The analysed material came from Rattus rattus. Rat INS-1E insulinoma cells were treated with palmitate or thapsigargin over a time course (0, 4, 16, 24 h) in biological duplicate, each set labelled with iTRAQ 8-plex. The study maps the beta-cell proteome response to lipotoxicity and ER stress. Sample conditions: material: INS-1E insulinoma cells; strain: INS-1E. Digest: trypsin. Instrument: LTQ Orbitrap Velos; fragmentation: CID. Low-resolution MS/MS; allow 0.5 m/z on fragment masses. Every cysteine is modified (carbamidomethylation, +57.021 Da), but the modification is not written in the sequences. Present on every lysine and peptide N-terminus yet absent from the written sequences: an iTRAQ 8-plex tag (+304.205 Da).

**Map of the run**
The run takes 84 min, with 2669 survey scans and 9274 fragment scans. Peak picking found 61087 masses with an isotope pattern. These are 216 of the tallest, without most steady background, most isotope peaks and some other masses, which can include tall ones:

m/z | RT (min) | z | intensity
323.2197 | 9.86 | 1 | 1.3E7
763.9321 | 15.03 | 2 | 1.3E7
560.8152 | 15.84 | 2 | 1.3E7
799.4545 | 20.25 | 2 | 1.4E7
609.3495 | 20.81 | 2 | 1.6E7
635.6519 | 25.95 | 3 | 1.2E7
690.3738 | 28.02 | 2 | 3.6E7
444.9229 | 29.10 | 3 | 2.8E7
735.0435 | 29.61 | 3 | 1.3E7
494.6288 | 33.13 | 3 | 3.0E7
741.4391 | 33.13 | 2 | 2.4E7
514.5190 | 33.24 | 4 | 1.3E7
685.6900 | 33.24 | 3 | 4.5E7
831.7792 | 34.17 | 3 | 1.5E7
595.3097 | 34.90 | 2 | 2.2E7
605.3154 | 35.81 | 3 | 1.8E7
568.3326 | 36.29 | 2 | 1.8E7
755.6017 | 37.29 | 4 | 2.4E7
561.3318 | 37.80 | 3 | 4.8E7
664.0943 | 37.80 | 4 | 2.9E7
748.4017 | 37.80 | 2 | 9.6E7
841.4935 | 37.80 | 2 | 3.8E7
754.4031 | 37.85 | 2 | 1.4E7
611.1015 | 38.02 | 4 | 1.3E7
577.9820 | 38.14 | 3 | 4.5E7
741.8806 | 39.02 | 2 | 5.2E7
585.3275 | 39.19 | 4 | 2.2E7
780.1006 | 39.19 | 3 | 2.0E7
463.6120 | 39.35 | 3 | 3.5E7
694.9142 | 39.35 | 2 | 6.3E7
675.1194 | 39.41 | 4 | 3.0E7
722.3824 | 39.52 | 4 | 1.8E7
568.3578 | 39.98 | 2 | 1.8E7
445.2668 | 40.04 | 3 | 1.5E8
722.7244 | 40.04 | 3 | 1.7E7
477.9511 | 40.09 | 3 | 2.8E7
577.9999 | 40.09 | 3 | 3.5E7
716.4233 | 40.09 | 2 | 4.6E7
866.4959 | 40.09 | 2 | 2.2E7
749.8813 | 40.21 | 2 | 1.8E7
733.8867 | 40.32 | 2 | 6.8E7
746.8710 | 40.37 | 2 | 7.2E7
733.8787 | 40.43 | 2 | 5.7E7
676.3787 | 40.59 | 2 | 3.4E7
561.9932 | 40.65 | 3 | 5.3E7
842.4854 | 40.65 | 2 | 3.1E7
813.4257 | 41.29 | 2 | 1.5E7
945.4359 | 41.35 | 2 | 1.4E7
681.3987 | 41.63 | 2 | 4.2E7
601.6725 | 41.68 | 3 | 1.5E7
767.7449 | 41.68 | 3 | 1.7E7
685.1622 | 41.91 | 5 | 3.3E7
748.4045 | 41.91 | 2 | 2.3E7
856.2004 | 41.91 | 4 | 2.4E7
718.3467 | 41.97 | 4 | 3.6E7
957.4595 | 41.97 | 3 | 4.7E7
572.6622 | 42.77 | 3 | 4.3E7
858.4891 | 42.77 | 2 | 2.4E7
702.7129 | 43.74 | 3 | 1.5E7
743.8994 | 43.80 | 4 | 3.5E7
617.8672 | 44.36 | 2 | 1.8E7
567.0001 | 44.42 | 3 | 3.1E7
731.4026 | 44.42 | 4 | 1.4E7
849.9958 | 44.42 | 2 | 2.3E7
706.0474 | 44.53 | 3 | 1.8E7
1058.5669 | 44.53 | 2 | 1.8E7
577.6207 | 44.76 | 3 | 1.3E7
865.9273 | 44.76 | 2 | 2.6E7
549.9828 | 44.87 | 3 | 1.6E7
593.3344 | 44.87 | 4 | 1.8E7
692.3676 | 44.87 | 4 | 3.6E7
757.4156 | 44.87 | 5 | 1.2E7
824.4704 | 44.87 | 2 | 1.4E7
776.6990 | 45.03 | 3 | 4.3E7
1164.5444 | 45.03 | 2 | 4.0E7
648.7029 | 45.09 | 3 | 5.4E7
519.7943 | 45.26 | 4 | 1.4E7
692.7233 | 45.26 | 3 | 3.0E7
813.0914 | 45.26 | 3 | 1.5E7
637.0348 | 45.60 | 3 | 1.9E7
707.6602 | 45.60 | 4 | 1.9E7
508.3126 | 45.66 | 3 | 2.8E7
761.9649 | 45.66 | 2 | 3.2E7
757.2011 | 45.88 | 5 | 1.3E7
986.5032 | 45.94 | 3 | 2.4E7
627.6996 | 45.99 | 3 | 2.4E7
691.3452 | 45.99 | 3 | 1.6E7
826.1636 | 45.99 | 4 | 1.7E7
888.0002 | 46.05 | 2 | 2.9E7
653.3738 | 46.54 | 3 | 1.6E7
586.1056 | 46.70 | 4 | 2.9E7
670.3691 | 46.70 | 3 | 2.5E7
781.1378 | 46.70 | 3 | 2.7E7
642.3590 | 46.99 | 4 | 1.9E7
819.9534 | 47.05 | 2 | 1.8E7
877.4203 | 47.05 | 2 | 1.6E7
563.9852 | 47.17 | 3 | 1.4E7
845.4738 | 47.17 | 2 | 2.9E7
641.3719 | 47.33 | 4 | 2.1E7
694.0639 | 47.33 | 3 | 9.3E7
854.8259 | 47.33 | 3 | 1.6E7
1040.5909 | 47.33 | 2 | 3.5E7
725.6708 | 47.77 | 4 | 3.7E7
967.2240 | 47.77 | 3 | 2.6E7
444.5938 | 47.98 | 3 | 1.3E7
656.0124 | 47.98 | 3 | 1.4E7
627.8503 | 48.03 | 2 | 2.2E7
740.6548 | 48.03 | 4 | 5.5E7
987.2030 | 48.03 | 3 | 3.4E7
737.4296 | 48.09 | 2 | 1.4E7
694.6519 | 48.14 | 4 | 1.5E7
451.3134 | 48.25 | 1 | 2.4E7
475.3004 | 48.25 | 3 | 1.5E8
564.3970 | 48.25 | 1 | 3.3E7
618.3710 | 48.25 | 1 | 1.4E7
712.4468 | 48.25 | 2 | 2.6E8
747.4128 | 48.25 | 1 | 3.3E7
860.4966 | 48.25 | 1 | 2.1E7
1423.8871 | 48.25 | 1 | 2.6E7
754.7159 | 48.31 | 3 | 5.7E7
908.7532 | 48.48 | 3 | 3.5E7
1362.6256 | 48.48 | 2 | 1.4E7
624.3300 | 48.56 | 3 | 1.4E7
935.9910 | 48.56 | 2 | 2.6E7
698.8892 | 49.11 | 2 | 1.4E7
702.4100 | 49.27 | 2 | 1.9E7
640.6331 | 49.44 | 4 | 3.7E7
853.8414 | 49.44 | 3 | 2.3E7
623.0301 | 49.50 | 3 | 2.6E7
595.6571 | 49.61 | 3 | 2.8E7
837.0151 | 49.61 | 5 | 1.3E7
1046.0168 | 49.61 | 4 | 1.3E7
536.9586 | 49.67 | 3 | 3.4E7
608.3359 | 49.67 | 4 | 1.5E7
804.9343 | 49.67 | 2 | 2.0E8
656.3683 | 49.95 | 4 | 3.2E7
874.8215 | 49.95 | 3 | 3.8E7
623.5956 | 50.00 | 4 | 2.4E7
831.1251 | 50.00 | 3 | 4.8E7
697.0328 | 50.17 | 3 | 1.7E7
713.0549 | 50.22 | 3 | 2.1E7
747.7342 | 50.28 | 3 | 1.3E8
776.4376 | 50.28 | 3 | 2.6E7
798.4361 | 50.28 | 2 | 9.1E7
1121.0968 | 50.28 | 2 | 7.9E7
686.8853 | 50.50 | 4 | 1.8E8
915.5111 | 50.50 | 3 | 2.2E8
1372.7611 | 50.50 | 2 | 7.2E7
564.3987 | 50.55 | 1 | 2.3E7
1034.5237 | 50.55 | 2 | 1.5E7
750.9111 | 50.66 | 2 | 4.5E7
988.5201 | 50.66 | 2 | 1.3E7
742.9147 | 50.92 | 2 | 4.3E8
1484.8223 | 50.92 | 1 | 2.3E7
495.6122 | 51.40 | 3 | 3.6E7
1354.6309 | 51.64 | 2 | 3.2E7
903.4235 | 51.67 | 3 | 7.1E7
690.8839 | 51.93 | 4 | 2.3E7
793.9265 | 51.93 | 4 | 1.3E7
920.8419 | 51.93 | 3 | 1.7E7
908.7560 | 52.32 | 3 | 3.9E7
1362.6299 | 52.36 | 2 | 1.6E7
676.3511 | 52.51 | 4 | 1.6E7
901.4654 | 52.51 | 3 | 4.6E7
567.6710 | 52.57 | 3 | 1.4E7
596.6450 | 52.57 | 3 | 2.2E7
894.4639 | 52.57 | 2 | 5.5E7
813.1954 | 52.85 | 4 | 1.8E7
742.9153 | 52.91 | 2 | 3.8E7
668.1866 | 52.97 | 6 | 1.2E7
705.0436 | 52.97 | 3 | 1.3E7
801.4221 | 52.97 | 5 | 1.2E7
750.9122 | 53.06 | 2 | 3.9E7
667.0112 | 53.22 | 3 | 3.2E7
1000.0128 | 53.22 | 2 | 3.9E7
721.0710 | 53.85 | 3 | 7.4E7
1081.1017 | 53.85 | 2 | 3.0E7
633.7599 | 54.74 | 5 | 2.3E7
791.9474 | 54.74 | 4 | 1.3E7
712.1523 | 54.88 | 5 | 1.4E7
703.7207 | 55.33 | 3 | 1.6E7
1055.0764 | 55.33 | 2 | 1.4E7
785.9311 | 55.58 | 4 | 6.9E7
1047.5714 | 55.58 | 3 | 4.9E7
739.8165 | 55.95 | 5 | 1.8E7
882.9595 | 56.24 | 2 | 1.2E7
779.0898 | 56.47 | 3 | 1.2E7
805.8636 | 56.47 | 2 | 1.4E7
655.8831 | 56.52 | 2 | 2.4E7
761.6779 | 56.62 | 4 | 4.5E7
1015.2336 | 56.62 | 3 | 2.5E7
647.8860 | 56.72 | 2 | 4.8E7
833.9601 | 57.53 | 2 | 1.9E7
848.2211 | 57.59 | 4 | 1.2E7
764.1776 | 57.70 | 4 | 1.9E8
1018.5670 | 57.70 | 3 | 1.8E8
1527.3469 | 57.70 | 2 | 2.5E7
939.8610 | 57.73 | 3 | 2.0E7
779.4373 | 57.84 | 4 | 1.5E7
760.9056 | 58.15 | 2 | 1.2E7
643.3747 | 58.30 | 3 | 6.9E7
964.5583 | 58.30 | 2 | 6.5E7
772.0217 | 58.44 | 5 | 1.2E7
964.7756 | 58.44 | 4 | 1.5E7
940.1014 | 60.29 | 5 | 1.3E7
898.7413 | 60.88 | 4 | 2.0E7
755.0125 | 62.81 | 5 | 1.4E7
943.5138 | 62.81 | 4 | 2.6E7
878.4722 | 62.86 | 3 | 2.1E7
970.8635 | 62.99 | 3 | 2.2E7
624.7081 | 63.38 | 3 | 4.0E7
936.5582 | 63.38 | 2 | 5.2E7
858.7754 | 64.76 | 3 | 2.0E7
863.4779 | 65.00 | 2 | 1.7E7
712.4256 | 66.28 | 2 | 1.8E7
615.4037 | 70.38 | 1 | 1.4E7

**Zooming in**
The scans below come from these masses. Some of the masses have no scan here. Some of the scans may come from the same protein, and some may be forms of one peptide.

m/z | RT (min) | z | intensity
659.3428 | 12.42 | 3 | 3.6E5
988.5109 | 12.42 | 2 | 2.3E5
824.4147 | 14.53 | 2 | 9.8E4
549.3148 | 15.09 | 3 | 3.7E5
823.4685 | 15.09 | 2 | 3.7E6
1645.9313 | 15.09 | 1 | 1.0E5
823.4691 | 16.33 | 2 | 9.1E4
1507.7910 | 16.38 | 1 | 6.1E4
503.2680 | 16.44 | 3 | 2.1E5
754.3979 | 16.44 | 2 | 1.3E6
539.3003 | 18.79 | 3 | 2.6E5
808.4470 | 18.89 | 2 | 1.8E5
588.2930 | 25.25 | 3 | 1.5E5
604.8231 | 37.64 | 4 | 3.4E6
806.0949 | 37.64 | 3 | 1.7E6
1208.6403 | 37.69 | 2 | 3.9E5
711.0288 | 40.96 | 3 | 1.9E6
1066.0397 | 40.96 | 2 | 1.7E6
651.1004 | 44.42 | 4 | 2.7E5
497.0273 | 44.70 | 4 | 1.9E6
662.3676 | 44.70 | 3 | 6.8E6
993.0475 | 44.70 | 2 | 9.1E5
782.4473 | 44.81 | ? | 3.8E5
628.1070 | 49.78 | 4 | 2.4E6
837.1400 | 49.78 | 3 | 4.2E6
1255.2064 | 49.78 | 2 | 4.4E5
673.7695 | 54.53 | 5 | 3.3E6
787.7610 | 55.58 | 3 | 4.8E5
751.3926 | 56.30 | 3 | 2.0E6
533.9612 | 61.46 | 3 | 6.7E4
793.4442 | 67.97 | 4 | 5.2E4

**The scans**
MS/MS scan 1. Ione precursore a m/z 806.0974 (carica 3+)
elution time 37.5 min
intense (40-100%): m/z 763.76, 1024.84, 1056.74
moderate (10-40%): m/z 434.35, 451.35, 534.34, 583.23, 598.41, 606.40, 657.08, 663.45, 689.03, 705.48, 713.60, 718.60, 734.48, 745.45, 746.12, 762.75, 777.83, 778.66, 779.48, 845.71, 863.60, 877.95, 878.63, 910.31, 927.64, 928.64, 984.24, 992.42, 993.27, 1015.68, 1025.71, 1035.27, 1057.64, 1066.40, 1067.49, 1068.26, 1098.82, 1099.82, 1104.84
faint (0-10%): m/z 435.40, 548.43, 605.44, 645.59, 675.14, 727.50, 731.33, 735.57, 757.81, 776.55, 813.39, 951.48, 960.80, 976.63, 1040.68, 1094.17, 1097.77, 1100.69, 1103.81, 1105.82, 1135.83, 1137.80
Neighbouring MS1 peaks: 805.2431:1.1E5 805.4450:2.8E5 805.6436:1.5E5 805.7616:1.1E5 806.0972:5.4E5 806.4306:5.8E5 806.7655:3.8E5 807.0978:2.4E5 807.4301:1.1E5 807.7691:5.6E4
ID: EM[+15.9949]SKEFIEAEM[+15.9949]K - 99%
From: proton-translocating NAD(P)(+) transhydrogenase (Nnt, A0A8I6A0P0, Rattus norvegicus)
Fragment ions:
910.31,b10++
927.64,y5
434.35,b1
992.42,y11++
689.03,b6++
845.71,b9++
451.35,y1
745.45,b7++
598.41,y2
928.64,y5 13C
727.50,y3
1040.68,y6
435.40,b1 13C

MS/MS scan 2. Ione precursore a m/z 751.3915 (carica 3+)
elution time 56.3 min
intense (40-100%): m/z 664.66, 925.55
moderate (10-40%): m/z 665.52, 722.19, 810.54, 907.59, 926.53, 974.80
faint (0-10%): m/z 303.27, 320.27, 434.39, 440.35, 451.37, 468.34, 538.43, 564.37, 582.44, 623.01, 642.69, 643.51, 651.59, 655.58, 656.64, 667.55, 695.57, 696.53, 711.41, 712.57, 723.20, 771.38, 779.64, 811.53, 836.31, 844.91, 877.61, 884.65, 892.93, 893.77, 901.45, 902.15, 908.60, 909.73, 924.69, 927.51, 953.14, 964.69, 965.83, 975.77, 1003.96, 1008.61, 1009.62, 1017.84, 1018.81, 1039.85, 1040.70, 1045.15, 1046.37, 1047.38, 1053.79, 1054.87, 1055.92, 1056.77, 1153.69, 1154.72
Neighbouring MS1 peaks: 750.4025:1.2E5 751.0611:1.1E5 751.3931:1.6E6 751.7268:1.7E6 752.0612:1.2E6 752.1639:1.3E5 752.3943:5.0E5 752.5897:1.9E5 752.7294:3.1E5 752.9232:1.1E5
ID: YNLDDYRTPVFIFER - 99%
From: E3 ubiquitin-protein ligase UBR4 (Ubr4, Q2TL32, Rattus norvegicus)
Fragment ions:
664.66,y10++
925.55,b5
926.53,b5 13C
974.80,b13++
810.54,y6 or b4
722.19,y11++ or b9++
907.59,y7
655.58,y10-H2O++
1008.61,y8
582.44,b2
1009.62,y8 13C
468.34,b1
1039.85,b14++
711.41,y5
844.91,b11++
451.37,y3
695.57,b3
712.57,y5 13C
696.53,b3 13C

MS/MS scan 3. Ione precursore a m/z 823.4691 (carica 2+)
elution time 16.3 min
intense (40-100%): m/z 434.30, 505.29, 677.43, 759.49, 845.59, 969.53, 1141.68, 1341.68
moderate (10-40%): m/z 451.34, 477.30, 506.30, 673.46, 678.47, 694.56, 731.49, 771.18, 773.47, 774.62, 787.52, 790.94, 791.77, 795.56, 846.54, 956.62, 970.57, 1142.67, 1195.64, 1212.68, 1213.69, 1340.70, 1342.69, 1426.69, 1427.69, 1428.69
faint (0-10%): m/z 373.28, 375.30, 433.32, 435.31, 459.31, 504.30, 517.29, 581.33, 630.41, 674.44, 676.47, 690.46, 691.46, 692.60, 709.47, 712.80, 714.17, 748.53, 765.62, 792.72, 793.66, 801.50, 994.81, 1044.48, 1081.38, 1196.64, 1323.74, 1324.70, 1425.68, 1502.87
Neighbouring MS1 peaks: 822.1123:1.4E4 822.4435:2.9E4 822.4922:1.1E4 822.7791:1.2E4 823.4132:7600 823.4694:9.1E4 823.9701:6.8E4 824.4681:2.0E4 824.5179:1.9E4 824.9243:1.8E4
ID: EAPAQPAPEK - 99%
From: Splicing factor 3A subunit 2 (Sf3a2, Q6AXT8, Rattus norvegicus)
Fragment ions:
434.30,b1
845.59,y5
1141.68,y8
505.29,b2
677.43,y3
969.53,b7
1142.67,y8 13C
1212.68,y9
451.34,y1
846.54,y5 13C
1213.69,y9 13C
673.46,b4
678.47,y3 13C
1195.64,b9
773.47,a5
731.49,y4-NH3
506.30,b2 13C
956.62,y6-NH3
970.57,b7 13C
477.30,a2
1196.64,b9 13C
801.50,b5
748.53,y4
435.31,b1 13C
433.32,y1-H2O
1044.48,y7
674.44,b4 13C

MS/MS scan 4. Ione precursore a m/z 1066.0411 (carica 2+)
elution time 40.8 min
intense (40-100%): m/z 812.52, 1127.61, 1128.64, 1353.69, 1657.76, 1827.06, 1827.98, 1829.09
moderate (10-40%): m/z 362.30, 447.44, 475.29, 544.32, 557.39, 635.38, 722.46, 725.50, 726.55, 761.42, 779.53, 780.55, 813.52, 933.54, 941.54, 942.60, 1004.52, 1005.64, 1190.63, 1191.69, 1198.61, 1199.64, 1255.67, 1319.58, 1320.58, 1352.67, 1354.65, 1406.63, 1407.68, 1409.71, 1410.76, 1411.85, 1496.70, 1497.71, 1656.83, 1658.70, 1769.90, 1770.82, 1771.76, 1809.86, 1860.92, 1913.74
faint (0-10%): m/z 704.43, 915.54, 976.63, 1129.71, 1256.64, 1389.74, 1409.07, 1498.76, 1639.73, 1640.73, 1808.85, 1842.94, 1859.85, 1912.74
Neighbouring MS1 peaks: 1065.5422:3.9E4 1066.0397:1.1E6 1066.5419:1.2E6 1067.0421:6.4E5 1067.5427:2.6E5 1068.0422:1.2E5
ID: GLCSGPGAGEESPAATLPR - 99%
From: Membrane-associated progesterone receptor component 2 (Pgrmc2, Q5XIU9, Rattus norvegicus)
Fragment ions:
812.52,y8
1127.61,y11
1128.64,y11 13C
1410.76,y15 13C
1352.67,y14
1409.71,y15
725.50,y7
941.54,y9
1656.83,y17
1004.52,b8
1319.58,b11
779.53,b5
1320.58,b11 13C
475.29,b2
1496.70,y16
813.52,y8 13C
722.46,b4
933.54,b7
942.60,y9 13C
1190.63,b10
362.30,b1
635.38,b3
1005.64,b8 13C
447.44,a2
1406.63,b12
1770.82,y18 13C
726.55,y7 13C
1191.69,b10 13C
1198.61,y12
1255.67,y13
761.42,b5-H2O
1769.90,y18
780.55,b5 13C
557.39,y5
1859.85,b17
976.63,a8
1639.73,y17-NH3
1640.73,y17-NH3 13C
915.54,b7-H2O
704.43,b4-H2O
1256.64,y13 13C

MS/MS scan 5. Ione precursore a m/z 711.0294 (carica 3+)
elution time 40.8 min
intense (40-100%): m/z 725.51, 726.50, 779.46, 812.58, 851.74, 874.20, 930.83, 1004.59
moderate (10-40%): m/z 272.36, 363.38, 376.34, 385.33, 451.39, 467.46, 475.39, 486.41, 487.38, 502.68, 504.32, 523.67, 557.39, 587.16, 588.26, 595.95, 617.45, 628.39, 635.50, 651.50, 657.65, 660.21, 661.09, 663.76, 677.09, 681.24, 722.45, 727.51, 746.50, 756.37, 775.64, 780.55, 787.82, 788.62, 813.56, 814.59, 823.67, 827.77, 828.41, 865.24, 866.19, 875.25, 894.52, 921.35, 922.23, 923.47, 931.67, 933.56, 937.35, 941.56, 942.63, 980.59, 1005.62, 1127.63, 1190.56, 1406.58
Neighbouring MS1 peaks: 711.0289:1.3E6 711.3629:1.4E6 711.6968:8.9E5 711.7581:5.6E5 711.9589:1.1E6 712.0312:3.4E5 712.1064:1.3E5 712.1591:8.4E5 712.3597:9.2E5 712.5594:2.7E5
Same neutral mass as scan 4, at another charge and at about the same time. The peaks in common include scan 4's b8, b10, b12, y5, y7, y8, y9 and y11.
ID: GLCSGPGAGEESPAATLPR - 99%
From: Membrane-associated progesterone receptor component 2 (Pgrmc2, Q5XIU9, Rattus norvegicus)
Fragment ions:
725.51,y7
874.20,b16++
1004.59,b8
812.58,y8
779.46,b5
726.50,y7 13C
930.83,b17++
475.39,b2
823.67,b15++
1005.62,b8 13C
595.95,b10++
941.56,y9
385.33,y3
813.56,y8 13C
486.41,y4
635.50,b3
617.45,b3-H2O
272.36,y2
1406.58,b12
557.39,y5
942.63,y9 13C
677.09,y14++
933.56,b7
628.39,y6 or y13++
722.45,b4
651.50,b11-H2O++
1190.56,b10
1127.63,y11
363.38,y7++
780.55,b5 13C

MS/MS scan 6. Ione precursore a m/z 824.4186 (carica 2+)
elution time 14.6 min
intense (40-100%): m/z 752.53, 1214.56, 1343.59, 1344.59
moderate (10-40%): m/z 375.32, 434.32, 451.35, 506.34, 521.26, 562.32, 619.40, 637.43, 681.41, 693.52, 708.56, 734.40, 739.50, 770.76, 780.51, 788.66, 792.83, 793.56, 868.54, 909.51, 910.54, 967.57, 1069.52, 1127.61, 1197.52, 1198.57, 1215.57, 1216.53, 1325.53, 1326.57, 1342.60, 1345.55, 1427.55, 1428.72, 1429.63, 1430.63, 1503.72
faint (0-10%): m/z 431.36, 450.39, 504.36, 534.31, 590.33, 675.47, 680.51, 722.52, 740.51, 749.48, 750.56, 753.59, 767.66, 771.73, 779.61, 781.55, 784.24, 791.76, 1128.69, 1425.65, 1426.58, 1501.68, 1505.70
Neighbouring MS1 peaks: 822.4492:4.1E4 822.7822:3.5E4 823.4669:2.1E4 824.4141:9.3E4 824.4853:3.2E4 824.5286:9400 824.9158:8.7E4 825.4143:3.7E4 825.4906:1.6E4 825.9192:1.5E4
ID: ESCVECQK - 99%
From: LIM domain and actin-binding protein 1 (Lima1, F1LR10, Rattus norvegicus)
Fragment ions:
1214.56,y7
1215.57,y7 13C
434.32,b1
909.51,b5
739.50,y3
780.51,b4
451.35,y1
1197.52,b7
681.41,b3
868.54,y4
1127.61,y6
910.54,b5 13C
1069.52,b6
521.26,b2
1198.57,b7 13C
967.57,y5
781.55,b4 13C
1128.69,y6 13C
504.36,b2-NH3
740.51,y3 13C
722.52,y3-NH3

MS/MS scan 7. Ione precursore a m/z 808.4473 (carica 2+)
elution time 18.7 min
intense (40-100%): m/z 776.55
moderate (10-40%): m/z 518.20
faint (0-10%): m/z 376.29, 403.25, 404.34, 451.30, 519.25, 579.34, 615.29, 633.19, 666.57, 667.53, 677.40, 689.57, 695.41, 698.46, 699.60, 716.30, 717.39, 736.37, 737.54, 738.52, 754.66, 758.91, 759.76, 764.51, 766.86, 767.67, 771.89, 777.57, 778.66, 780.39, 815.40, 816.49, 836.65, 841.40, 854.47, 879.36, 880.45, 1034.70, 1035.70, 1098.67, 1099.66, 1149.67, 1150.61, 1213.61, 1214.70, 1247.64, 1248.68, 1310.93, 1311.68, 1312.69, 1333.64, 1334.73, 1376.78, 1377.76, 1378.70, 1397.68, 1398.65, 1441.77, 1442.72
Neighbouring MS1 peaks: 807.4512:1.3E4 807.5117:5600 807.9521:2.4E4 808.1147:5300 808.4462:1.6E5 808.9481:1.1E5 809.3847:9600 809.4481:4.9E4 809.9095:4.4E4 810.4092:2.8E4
ID: KVM[+15.9949]DDLDR - 90%
From: Alanine--tRNA ligase, cytoplasmic (Aars1, P50475, Rattus norvegicus)
Fragment ions:
518.20,y4
403.25,y3
737.54,b1
1441.77,b7
1098.67,b4
1213.61,b5
1442.72,b7 13C
879.36,y7
519.25,y4 13C
836.65,b2
1099.66,b4 13C
1214.70,b5 13C
880.45,y7 13C
404.34,y3 13C
738.52,b1 13C

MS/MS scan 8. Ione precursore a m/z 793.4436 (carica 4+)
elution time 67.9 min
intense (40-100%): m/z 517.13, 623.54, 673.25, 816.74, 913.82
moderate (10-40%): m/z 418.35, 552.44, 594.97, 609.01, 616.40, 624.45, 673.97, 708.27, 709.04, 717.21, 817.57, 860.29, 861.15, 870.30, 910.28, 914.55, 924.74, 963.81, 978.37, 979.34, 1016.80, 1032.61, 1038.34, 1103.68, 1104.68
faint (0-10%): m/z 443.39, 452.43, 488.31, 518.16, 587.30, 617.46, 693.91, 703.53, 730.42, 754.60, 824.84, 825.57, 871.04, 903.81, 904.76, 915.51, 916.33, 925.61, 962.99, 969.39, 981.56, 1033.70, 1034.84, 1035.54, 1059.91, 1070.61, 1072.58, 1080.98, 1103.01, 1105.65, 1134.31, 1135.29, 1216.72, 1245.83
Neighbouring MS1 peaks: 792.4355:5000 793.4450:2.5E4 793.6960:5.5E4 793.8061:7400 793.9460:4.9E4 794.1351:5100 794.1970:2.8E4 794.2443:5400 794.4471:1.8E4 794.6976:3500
ID: unassigned

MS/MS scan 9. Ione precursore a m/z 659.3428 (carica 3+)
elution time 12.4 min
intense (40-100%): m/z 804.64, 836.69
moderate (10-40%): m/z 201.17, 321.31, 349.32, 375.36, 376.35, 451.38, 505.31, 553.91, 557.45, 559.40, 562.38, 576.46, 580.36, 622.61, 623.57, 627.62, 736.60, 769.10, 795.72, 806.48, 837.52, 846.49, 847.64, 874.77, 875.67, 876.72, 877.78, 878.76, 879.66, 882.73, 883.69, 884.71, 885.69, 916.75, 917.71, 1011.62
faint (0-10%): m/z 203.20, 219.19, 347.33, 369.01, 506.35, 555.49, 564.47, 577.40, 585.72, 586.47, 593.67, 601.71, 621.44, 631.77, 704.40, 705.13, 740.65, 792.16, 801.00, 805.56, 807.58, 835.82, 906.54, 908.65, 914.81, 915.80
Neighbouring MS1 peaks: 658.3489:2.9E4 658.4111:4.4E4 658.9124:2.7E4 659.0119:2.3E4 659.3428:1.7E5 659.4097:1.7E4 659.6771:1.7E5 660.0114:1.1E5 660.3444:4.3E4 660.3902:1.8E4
ID: AEATESAM[+15.9949]EREK - 99%
From: Heterogeneous nuclear ribonucleoproteins A2/B1 (Hnrnpa2b1, A0ABK0KZ59, Rattus norvegicus)
Fragment ions:
376.35,b1
505.31,b2
806.48,b5
451.38,y1
576.46,b3
562.38,y2-H2O
736.60,y3 or y10++
580.36,y2
506.35,b2 13C
369.01,y3++
801.00,y11++
807.58,b5 13C
792.16,y11-H2O++

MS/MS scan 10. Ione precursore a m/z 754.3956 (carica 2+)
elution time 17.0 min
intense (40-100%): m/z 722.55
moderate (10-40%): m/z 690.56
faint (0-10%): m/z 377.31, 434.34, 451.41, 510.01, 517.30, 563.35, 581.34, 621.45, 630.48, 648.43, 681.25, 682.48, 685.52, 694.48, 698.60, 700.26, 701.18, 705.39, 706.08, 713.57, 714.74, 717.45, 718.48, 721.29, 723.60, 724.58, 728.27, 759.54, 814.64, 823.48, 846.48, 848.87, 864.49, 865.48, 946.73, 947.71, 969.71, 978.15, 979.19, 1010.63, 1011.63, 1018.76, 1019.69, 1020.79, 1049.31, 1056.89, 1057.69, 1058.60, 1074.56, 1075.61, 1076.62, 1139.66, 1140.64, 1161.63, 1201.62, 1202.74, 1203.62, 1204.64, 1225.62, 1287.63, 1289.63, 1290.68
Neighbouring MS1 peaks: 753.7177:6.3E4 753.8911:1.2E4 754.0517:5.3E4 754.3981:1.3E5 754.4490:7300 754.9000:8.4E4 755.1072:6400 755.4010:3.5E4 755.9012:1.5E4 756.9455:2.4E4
ID: EM[+15.9949]IESM[+15.9949]K - 90%
From: proton-translocating NAD(P)(+) transhydrogenase (Nnt, A0A8I6A0P0, Rattus norvegicus)
Fragment ions:
823.48,b4
694.48,b3
451.41,y1
1074.56,y6
685.52,y3

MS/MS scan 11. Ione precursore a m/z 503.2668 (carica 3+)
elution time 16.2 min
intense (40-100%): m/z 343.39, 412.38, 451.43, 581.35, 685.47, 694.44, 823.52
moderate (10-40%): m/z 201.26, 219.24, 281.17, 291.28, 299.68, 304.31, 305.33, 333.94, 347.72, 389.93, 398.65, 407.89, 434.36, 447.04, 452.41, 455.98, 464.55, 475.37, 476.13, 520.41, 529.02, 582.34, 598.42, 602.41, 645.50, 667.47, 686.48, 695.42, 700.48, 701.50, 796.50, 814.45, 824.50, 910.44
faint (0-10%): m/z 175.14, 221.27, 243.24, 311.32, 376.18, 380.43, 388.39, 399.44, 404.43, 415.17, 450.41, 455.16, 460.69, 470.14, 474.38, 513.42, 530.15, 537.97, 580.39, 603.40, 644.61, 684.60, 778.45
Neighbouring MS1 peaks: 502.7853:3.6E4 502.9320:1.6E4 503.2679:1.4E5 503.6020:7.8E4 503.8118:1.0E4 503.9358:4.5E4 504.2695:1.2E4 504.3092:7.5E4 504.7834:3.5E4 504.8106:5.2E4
Same neutral mass as scan 10, in a different charge state. Recurring here: that scan's b3, b4, y1 and y3.
ID: EM[+15.9949]IESM[+15.9949]K - 99%
From: proton-translocating NAD(P)(+) transhydrogenase (Nnt, A0A8I6A0P0, Rattus norvegicus)
Fragment ions:
451.43,y1
685.47,y3
581.35,b2
694.44,b3
343.39,y3++
823.52,b4
412.38,b4++
598.42,y2
434.36,b1
686.48,y3 13C
520.41,b6-H2O++
582.34,b2 13C
824.50,b4 13C
695.42,b3 13C
814.45,y4
452.41,y1 13C
407.89,y4++
796.50,y4-H2O
667.47,y3-H2O
910.44,b5
447.04,b5-H2O++
464.55,y5++
537.97,y6++
580.39,y2-H2O

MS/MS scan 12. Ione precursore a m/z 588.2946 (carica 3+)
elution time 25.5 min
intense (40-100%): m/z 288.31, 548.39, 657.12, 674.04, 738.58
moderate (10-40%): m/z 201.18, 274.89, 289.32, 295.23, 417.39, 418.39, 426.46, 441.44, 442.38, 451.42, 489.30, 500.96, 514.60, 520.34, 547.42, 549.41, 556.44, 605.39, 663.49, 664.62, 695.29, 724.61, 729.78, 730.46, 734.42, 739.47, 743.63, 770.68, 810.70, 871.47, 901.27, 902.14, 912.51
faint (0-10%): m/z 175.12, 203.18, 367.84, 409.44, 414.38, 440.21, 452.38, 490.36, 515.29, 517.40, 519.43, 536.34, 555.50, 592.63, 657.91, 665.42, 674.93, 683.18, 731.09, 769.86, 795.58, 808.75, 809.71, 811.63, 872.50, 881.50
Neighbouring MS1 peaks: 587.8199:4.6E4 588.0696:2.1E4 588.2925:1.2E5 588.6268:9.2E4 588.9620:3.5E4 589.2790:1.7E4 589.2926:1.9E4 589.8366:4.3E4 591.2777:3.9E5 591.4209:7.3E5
ID: no peptide assigned

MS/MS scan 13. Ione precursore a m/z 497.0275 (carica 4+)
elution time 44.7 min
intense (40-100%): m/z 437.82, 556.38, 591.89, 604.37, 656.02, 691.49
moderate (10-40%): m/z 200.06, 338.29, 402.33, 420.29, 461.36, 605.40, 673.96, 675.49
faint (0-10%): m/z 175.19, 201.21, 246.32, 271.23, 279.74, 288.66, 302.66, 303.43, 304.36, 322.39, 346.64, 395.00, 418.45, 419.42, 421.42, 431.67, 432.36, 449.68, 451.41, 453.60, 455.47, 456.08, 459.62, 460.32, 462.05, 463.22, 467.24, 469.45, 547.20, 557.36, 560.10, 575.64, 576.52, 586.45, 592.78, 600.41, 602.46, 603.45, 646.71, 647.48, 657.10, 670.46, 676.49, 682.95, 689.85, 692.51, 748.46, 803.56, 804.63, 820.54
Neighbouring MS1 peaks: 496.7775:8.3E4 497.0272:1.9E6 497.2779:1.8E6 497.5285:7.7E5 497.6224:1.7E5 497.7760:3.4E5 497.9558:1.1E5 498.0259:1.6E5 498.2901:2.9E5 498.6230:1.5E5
ID: DAIAQAEM[+15.9949]DLKR - 99%
From: Calcium uniporter protein (Mcu, A6K3V1, Rattus norvegicus)
Fragment ions:
604.37,b3
591.89,y7++
656.02,y8++
556.38,y6++
691.49,y9++
437.82,b6++ or y8+++
461.36,y9+++
420.29,b1
338.29,b4++
675.49,b4
605.40,b3 13C
402.33,b5++
463.22,a2
803.56,b5
418.45,y4++
421.42,b1 13C
586.45,b3-H2O
304.36,y2++
804.63,b5 13C
676.49,b4 13C

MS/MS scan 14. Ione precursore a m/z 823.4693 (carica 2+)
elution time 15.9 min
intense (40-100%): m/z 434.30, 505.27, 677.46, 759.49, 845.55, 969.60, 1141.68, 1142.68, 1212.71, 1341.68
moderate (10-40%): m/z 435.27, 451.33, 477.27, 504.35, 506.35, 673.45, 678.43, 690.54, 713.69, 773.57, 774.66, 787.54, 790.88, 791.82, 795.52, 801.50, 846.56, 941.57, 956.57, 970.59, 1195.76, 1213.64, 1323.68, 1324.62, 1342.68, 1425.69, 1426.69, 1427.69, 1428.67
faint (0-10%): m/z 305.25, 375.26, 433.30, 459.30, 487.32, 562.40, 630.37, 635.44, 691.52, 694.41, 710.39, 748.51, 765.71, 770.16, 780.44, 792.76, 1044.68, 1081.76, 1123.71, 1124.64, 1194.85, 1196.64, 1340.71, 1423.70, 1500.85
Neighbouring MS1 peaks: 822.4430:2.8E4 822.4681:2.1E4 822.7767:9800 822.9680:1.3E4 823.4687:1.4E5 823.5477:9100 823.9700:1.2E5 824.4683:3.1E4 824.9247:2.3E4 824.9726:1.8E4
Same precursor as scan 3 and at about the same time. The peaks in common include scan 3's b9, y1, y3, y4, y5, y7, y8 and y9.
ID: EAPAQPAPEK - 99%
From: Splicing factor 3A subunit 2 (Sf3a2, Q6AXT8, Rattus norvegicus)
Fragment ions:
505.27,b2
845.55,y5
1141.68,y8
434.30,b1
677.46,y3
969.60,b7
1212.71,y9
1142.68,y8 13C
451.33,y1
846.56,y5 13C
673.45,b4
1213.64,y9 13C
678.43,y3 13C
506.35,b2 13C
1195.76,b9
970.59,b7 13C
956.57,y6-NH3
477.27,a2
801.50,b5
435.27,b1 13C
941.57,a7
1196.64,b9 13C
1123.71,y8-H2O
748.51,y4
433.30,y1-H2O
1044.68,y7
1194.85,y9-H2O

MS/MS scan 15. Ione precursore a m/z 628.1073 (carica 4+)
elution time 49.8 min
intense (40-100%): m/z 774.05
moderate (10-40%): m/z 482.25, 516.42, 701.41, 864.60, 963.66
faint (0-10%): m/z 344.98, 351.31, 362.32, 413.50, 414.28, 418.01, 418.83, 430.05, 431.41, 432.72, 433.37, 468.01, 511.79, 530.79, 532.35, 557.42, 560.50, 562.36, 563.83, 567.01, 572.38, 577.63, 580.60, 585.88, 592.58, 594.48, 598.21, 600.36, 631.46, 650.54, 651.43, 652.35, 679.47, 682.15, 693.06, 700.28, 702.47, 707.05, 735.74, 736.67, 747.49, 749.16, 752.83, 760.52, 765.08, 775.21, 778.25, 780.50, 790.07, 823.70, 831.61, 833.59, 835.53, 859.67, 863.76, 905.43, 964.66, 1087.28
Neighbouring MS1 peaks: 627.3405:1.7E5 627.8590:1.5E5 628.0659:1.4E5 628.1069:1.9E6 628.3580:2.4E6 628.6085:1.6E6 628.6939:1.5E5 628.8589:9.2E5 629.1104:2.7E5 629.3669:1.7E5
ID: GPLEYVPSAKVEVVEER - 99%
From: Major vault protein (Mvp, Q62667, Rattus norvegicus)
Fragment ions:
774.05,y11++
864.60,b5
963.66,b6
701.41,b4
482.25,b6++
516.42,y11+++
823.70,y12++
702.47,b4 13C
964.66,b6 13C
433.37,y3

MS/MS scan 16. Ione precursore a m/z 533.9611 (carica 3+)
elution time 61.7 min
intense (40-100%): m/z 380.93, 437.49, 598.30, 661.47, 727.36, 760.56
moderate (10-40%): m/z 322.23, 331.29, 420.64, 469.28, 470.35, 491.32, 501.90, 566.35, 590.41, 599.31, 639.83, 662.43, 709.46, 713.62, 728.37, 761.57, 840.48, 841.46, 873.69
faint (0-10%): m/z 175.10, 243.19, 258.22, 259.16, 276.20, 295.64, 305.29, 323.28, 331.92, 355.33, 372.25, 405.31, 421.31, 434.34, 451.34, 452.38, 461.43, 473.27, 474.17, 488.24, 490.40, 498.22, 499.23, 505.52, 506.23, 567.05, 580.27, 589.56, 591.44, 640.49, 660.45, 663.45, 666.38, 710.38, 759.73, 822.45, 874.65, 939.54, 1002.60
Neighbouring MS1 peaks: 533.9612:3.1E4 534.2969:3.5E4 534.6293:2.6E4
ID: SVVAVLEEFM[+15.9949]R - 99%
From: Similar to human chromosome 17 open reading frame 75 (C10h17orf75, D3ZEJ9, Rattus norvegicus)
Fragment ions:
727.36,y5
760.56,b5
661.47,b4
598.30,y4
380.93,b5++
437.49,b6++
469.28,y3
840.48,y6
728.37,y5 13C
590.41,b3
761.57,b5 13C
501.90,b7++
331.29,b4++
713.62,b10++
420.64,y6++
873.69,b6
841.46,y6 13C
491.32,b2
662.43,b4 13C
322.23,y2
639.83,b9++
599.31,y4 13C
566.35,b8++
451.34,y3-H2O
175.10,y1
822.45,y6-H2O
939.54,y7
580.27,y4-H2O
1002.60,b7
591.44,b3 13C
874.65,b6 13C

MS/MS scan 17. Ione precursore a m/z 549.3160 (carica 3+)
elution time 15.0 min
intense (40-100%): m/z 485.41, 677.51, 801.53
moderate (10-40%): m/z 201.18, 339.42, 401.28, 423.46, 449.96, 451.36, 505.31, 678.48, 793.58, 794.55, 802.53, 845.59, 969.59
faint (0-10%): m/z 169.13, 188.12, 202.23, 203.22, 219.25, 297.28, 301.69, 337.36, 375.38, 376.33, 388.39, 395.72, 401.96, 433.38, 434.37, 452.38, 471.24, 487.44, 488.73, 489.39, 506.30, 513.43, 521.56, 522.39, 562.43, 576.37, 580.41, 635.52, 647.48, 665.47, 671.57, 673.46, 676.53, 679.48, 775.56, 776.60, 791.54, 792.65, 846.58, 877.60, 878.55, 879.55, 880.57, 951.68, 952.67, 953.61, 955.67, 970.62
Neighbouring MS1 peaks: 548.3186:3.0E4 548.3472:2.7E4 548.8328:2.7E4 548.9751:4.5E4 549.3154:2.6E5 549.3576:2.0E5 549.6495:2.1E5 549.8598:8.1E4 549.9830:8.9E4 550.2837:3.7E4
The same neutral mass as scan 14, in a different charge state. Shared peaks include scan 14's b2, b4, b5, b7, y1, y3 and y5.
ID: EAPAQPAPEK - 99%
From: Splicing factor 3A subunit 2 (Sf3a2, Q6AXT8, Rattus norvegicus)
Fragment ions:
677.51,y3
801.53,b5
485.41,b7++
449.96,b6++
339.42,y3++
423.46,y5++
678.48,y3 13C
505.31,b2
451.36,y1
802.53,b5 13C
969.59,b7
845.59,y5
401.28,b5++
970.62,b7 13C
846.58,y5 13C
433.38,y1-H2O
673.46,b4
506.30,b2 13C
955.67,y6-H2O
580.41,y2
452.38,y1 13C

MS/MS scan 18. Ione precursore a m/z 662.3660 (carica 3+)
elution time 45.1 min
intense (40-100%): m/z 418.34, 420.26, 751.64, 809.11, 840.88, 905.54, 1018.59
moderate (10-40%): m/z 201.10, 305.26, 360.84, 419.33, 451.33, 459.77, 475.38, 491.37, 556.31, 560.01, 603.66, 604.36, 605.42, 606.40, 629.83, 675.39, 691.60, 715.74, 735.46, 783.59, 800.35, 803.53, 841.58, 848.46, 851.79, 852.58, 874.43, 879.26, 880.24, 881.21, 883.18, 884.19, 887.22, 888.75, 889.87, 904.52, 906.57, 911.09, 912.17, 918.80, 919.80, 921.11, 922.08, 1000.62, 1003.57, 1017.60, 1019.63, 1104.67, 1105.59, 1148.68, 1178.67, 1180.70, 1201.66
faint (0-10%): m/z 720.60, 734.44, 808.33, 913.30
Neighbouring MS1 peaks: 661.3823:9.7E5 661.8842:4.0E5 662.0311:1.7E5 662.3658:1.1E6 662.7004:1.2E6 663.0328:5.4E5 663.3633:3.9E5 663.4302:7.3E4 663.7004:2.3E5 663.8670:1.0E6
Same neutral mass as scan 13, in a different charge state and at about the same time. Recurring here: scan 13's b1, b3, b4, b5, y4++, y6++ and y9++.
ID: DAIAQAEM[+15.9949]DLKR - 99%
From: Calcium uniporter protein (Mcu, A6K3V1, Rattus norvegicus)
Fragment ions:
420.26,b1
418.34,y4++
491.37,b2
604.36,b3
783.59,y11++
1003.57,b7
360.84,y3++
675.39,b4
803.53,b5
874.43,b6
691.60,y9++
556.31,y6++
720.60,y3

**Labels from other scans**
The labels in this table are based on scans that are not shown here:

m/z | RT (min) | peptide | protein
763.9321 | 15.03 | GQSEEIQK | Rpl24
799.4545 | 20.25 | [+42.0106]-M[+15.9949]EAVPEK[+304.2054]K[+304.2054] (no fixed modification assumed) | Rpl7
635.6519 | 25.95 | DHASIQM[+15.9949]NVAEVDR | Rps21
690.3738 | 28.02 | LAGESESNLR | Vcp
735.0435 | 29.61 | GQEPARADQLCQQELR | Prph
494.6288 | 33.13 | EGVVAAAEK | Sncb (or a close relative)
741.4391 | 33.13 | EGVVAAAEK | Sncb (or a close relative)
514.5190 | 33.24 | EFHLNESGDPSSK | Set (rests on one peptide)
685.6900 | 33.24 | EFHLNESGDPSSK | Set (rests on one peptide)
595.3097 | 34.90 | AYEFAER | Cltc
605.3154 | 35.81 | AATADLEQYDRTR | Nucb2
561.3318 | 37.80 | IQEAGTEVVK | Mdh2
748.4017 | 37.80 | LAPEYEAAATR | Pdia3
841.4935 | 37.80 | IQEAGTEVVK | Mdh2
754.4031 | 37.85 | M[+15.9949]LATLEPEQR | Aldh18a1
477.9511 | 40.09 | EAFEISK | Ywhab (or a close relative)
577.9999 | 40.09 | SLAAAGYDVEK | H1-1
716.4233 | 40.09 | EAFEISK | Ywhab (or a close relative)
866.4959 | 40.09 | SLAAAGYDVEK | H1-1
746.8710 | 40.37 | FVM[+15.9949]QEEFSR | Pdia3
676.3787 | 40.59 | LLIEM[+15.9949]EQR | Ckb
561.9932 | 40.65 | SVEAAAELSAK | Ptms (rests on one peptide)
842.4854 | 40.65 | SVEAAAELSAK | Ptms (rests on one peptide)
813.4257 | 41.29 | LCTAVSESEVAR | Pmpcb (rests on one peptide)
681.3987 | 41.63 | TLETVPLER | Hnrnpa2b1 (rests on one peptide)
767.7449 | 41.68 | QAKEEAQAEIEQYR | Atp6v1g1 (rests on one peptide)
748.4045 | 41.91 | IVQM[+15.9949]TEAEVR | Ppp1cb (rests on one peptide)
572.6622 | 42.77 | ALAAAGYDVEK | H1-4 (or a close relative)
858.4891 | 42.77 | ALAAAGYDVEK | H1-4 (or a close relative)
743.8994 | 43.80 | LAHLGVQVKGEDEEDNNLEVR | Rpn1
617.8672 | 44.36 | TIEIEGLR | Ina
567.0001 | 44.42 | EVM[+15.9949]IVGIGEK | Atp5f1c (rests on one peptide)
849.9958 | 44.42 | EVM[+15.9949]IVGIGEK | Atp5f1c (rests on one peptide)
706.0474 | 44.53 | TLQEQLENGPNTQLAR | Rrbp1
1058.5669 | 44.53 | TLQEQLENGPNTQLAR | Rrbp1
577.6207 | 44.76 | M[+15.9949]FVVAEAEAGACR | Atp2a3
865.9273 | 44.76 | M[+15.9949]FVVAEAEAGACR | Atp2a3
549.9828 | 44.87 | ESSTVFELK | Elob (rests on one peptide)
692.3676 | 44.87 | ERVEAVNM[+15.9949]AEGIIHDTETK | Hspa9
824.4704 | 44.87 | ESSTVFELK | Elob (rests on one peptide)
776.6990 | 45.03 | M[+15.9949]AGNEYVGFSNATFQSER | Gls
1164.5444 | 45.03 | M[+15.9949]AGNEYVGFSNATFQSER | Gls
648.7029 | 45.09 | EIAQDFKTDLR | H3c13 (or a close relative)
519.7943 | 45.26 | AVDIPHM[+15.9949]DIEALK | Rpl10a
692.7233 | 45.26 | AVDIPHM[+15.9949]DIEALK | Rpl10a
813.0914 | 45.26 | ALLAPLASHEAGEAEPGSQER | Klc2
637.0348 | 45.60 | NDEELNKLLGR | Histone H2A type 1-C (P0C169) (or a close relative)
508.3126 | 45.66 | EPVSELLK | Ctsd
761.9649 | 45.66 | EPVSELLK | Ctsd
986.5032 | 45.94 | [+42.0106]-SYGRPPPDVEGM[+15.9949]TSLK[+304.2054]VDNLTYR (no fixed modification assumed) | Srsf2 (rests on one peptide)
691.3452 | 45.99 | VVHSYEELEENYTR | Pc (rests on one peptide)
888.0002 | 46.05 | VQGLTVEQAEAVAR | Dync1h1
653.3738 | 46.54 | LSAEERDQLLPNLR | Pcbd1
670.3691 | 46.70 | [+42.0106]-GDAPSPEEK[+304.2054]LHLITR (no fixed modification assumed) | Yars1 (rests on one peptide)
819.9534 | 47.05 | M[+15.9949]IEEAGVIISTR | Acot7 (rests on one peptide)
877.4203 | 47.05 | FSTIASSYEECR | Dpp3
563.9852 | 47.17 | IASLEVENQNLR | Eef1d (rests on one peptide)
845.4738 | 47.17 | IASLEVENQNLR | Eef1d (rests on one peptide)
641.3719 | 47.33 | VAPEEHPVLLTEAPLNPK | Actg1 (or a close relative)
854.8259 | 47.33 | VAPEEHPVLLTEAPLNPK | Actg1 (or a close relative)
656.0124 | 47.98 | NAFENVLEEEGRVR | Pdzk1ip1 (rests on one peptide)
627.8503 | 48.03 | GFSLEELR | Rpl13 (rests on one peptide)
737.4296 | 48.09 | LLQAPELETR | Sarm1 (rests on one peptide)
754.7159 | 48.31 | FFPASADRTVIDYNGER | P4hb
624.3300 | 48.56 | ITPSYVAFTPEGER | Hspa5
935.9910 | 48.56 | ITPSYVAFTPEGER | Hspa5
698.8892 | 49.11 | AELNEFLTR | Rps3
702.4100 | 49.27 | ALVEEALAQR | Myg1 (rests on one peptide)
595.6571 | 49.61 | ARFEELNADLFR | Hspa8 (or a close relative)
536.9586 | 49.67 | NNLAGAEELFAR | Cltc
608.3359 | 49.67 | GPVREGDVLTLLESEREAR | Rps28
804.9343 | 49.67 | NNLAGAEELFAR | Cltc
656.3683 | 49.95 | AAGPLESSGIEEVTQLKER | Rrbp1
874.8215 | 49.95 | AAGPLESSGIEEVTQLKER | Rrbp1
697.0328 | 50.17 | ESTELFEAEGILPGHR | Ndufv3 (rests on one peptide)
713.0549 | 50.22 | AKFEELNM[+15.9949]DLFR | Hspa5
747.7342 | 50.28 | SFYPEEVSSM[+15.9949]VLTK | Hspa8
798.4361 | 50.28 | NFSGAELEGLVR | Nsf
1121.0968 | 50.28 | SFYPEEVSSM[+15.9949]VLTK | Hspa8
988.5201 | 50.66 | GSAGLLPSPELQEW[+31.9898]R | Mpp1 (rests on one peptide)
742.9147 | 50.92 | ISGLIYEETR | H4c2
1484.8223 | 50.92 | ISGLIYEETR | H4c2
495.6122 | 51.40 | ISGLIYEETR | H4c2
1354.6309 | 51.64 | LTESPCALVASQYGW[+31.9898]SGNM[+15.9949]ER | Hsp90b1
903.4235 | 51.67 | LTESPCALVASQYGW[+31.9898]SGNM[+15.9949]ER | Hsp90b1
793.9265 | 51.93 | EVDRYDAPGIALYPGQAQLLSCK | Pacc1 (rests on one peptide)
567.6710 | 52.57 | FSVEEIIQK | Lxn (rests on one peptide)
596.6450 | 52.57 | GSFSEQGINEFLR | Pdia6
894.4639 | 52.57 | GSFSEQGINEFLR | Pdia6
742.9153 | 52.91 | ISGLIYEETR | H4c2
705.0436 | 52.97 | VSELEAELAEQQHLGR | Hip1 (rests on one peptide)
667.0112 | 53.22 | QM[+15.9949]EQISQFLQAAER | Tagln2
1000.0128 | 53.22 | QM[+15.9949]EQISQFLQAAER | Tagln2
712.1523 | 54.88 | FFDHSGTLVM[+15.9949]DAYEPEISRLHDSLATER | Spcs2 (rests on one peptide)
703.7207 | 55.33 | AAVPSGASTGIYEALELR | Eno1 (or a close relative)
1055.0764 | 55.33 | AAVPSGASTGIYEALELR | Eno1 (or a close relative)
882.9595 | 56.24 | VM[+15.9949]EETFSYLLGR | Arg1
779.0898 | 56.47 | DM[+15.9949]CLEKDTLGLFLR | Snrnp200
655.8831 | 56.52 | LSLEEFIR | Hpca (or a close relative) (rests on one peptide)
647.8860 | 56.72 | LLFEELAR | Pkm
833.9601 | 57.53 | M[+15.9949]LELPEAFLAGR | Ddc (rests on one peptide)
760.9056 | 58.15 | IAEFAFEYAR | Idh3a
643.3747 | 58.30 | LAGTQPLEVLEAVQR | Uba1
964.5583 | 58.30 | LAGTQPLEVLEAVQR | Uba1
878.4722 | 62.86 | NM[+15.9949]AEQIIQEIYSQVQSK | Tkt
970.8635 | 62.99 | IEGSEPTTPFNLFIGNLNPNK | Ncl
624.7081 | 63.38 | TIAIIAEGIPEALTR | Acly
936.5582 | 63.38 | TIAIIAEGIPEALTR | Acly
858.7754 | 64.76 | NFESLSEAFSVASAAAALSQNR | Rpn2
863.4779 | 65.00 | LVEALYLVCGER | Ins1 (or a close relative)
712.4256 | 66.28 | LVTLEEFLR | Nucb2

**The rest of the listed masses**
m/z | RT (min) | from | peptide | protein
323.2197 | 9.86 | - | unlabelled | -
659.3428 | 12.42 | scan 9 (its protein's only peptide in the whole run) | AEATESAM[+15.9949]EREK | Hnrnpa2b1 (rests on one peptide)
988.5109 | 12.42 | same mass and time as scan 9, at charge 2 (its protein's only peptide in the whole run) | AEATESAM[+15.9949]EREK | Hnrnpa2b1 (rests on one peptide)
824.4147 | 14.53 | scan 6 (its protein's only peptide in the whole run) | ESCVECQK | Lima1 (rests on one peptide)
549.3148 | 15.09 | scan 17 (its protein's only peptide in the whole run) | EAPAQPAPEK | Sf3a2 (rests on one peptide)
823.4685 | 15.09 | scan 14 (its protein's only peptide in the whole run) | EAPAQPAPEK | Sf3a2 (rests on one peptide)
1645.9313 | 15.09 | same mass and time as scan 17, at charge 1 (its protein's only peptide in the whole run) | EAPAQPAPEK | Sf3a2 (rests on one peptide)
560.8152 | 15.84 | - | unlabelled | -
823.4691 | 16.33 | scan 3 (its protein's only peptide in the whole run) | EAPAQPAPEK | Sf3a2 (rests on one peptide)
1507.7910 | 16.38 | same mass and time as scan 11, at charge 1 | EM[+15.9949]IESM[+15.9949]K | Nnt
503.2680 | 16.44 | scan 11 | EM[+15.9949]IESM[+15.9949]K | Nnt
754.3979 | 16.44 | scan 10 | EM[+15.9949]IESM[+15.9949]K | Nnt
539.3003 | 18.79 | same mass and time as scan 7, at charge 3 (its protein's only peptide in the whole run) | KVM[+15.9949]DDLDR | Aars1 (rests on one peptide)
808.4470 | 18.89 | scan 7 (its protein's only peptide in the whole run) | KVM[+15.9949]DDLDR | Aars1 (rests on one peptide)
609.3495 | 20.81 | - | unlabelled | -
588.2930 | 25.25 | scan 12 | unlabelled | -
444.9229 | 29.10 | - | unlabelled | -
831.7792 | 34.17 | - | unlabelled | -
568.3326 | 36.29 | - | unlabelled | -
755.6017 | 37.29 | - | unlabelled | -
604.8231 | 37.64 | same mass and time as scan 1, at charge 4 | EM[+15.9949]SKEFIEAEM[+15.9949]K | Nnt
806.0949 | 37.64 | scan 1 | EM[+15.9949]SKEFIEAEM[+15.9949]K | Nnt
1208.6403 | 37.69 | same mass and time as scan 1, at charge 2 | EM[+15.9949]SKEFIEAEM[+15.9949]K | Nnt
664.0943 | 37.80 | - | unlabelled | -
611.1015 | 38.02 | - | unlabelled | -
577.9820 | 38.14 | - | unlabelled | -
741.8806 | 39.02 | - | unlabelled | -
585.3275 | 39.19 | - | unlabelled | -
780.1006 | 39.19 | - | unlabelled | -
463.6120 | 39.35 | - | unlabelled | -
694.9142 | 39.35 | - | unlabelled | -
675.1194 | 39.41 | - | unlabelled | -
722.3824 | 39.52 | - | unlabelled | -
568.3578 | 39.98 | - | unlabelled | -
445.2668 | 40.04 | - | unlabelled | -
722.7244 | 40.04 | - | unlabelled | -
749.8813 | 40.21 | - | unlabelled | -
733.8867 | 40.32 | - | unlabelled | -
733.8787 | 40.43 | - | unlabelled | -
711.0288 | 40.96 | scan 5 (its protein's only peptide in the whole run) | GLCSGPGAGEESPAATLPR | Pgrmc2 (rests on one peptide)
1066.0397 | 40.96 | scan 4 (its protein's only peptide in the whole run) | GLCSGPGAGEESPAATLPR | Pgrmc2 (rests on one peptide)
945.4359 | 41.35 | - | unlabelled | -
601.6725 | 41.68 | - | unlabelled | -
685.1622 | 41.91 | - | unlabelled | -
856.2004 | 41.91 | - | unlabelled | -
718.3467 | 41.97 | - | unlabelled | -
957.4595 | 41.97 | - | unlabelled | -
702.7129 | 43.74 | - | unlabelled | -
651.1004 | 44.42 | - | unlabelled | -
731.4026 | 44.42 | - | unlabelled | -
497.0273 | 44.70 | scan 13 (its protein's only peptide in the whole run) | DAIAQAEM[+15.9949]DLKR | Mcu (rests on one peptide)
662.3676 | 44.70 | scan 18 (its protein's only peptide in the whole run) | DAIAQAEM[+15.9949]DLKR | Mcu (rests on one peptide)
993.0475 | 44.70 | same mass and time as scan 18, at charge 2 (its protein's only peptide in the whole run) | DAIAQAEM[+15.9949]DLKR | Mcu (rests on one peptide)
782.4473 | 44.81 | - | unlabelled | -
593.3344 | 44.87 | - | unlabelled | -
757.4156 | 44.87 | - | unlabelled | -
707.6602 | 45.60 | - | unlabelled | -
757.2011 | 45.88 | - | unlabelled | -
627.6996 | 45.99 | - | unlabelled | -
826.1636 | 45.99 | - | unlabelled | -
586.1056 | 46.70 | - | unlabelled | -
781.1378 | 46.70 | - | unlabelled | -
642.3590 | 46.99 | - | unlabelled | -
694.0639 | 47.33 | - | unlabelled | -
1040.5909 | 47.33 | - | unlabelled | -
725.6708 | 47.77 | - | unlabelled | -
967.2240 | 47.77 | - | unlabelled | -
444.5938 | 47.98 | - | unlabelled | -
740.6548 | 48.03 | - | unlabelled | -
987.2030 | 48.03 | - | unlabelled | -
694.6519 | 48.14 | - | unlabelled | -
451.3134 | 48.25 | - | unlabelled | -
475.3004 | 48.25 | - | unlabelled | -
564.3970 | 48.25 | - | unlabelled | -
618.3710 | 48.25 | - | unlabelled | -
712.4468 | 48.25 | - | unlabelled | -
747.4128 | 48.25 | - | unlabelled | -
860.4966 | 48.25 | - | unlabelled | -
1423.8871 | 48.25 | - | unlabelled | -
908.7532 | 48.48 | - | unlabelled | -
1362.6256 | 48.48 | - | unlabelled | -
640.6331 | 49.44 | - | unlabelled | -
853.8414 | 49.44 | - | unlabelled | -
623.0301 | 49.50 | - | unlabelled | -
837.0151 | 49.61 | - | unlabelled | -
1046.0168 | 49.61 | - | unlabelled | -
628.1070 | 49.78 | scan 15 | GPLEYVPSAKVEVVEER | Mvp
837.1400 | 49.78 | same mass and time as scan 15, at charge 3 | GPLEYVPSAKVEVVEER | Mvp
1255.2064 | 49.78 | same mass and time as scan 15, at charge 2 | GPLEYVPSAKVEVVEER | Mvp
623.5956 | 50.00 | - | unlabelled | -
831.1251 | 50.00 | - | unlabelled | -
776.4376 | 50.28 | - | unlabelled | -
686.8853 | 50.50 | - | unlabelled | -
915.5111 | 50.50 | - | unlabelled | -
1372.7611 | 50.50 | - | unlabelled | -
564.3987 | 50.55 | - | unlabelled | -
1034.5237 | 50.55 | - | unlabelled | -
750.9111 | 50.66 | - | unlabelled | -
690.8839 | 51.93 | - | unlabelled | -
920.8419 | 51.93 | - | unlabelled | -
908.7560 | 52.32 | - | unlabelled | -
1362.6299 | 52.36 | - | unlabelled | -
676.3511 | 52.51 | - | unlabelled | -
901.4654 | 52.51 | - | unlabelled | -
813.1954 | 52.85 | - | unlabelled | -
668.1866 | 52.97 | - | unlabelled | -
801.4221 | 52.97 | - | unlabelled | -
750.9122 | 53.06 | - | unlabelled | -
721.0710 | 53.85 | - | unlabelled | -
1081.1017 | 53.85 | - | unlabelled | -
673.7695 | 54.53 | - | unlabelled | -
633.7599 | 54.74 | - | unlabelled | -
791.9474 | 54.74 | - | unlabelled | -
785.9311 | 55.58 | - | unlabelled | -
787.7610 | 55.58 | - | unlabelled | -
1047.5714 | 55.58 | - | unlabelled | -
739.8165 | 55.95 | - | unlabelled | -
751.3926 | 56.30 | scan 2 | YNLDDYRTPVFIFER | Ubr4
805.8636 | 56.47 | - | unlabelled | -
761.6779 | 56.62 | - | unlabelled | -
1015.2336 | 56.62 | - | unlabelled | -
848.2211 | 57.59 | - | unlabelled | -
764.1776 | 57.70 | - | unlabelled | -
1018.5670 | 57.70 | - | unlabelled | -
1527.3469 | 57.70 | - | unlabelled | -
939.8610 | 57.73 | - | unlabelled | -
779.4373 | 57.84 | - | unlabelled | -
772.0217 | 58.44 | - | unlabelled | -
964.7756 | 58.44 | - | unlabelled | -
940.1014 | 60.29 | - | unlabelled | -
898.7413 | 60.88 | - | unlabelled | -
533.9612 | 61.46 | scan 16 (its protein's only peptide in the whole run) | SVVAVLEEFM[+15.9949]R | C10h17orf75 (rests on one peptide)
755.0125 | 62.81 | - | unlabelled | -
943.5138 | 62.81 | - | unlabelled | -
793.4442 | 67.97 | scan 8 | unlabelled | -
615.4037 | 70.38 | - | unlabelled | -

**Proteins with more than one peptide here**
- Scans 1, 10 and 11: 2 peptides of proton-translocating NAD(P)(+) transhydrogenase (Nnt, A0A8I6A0P0, Rattus norvegicus). These scans cover residues 346-357 and 387-393 of its 1141 residues.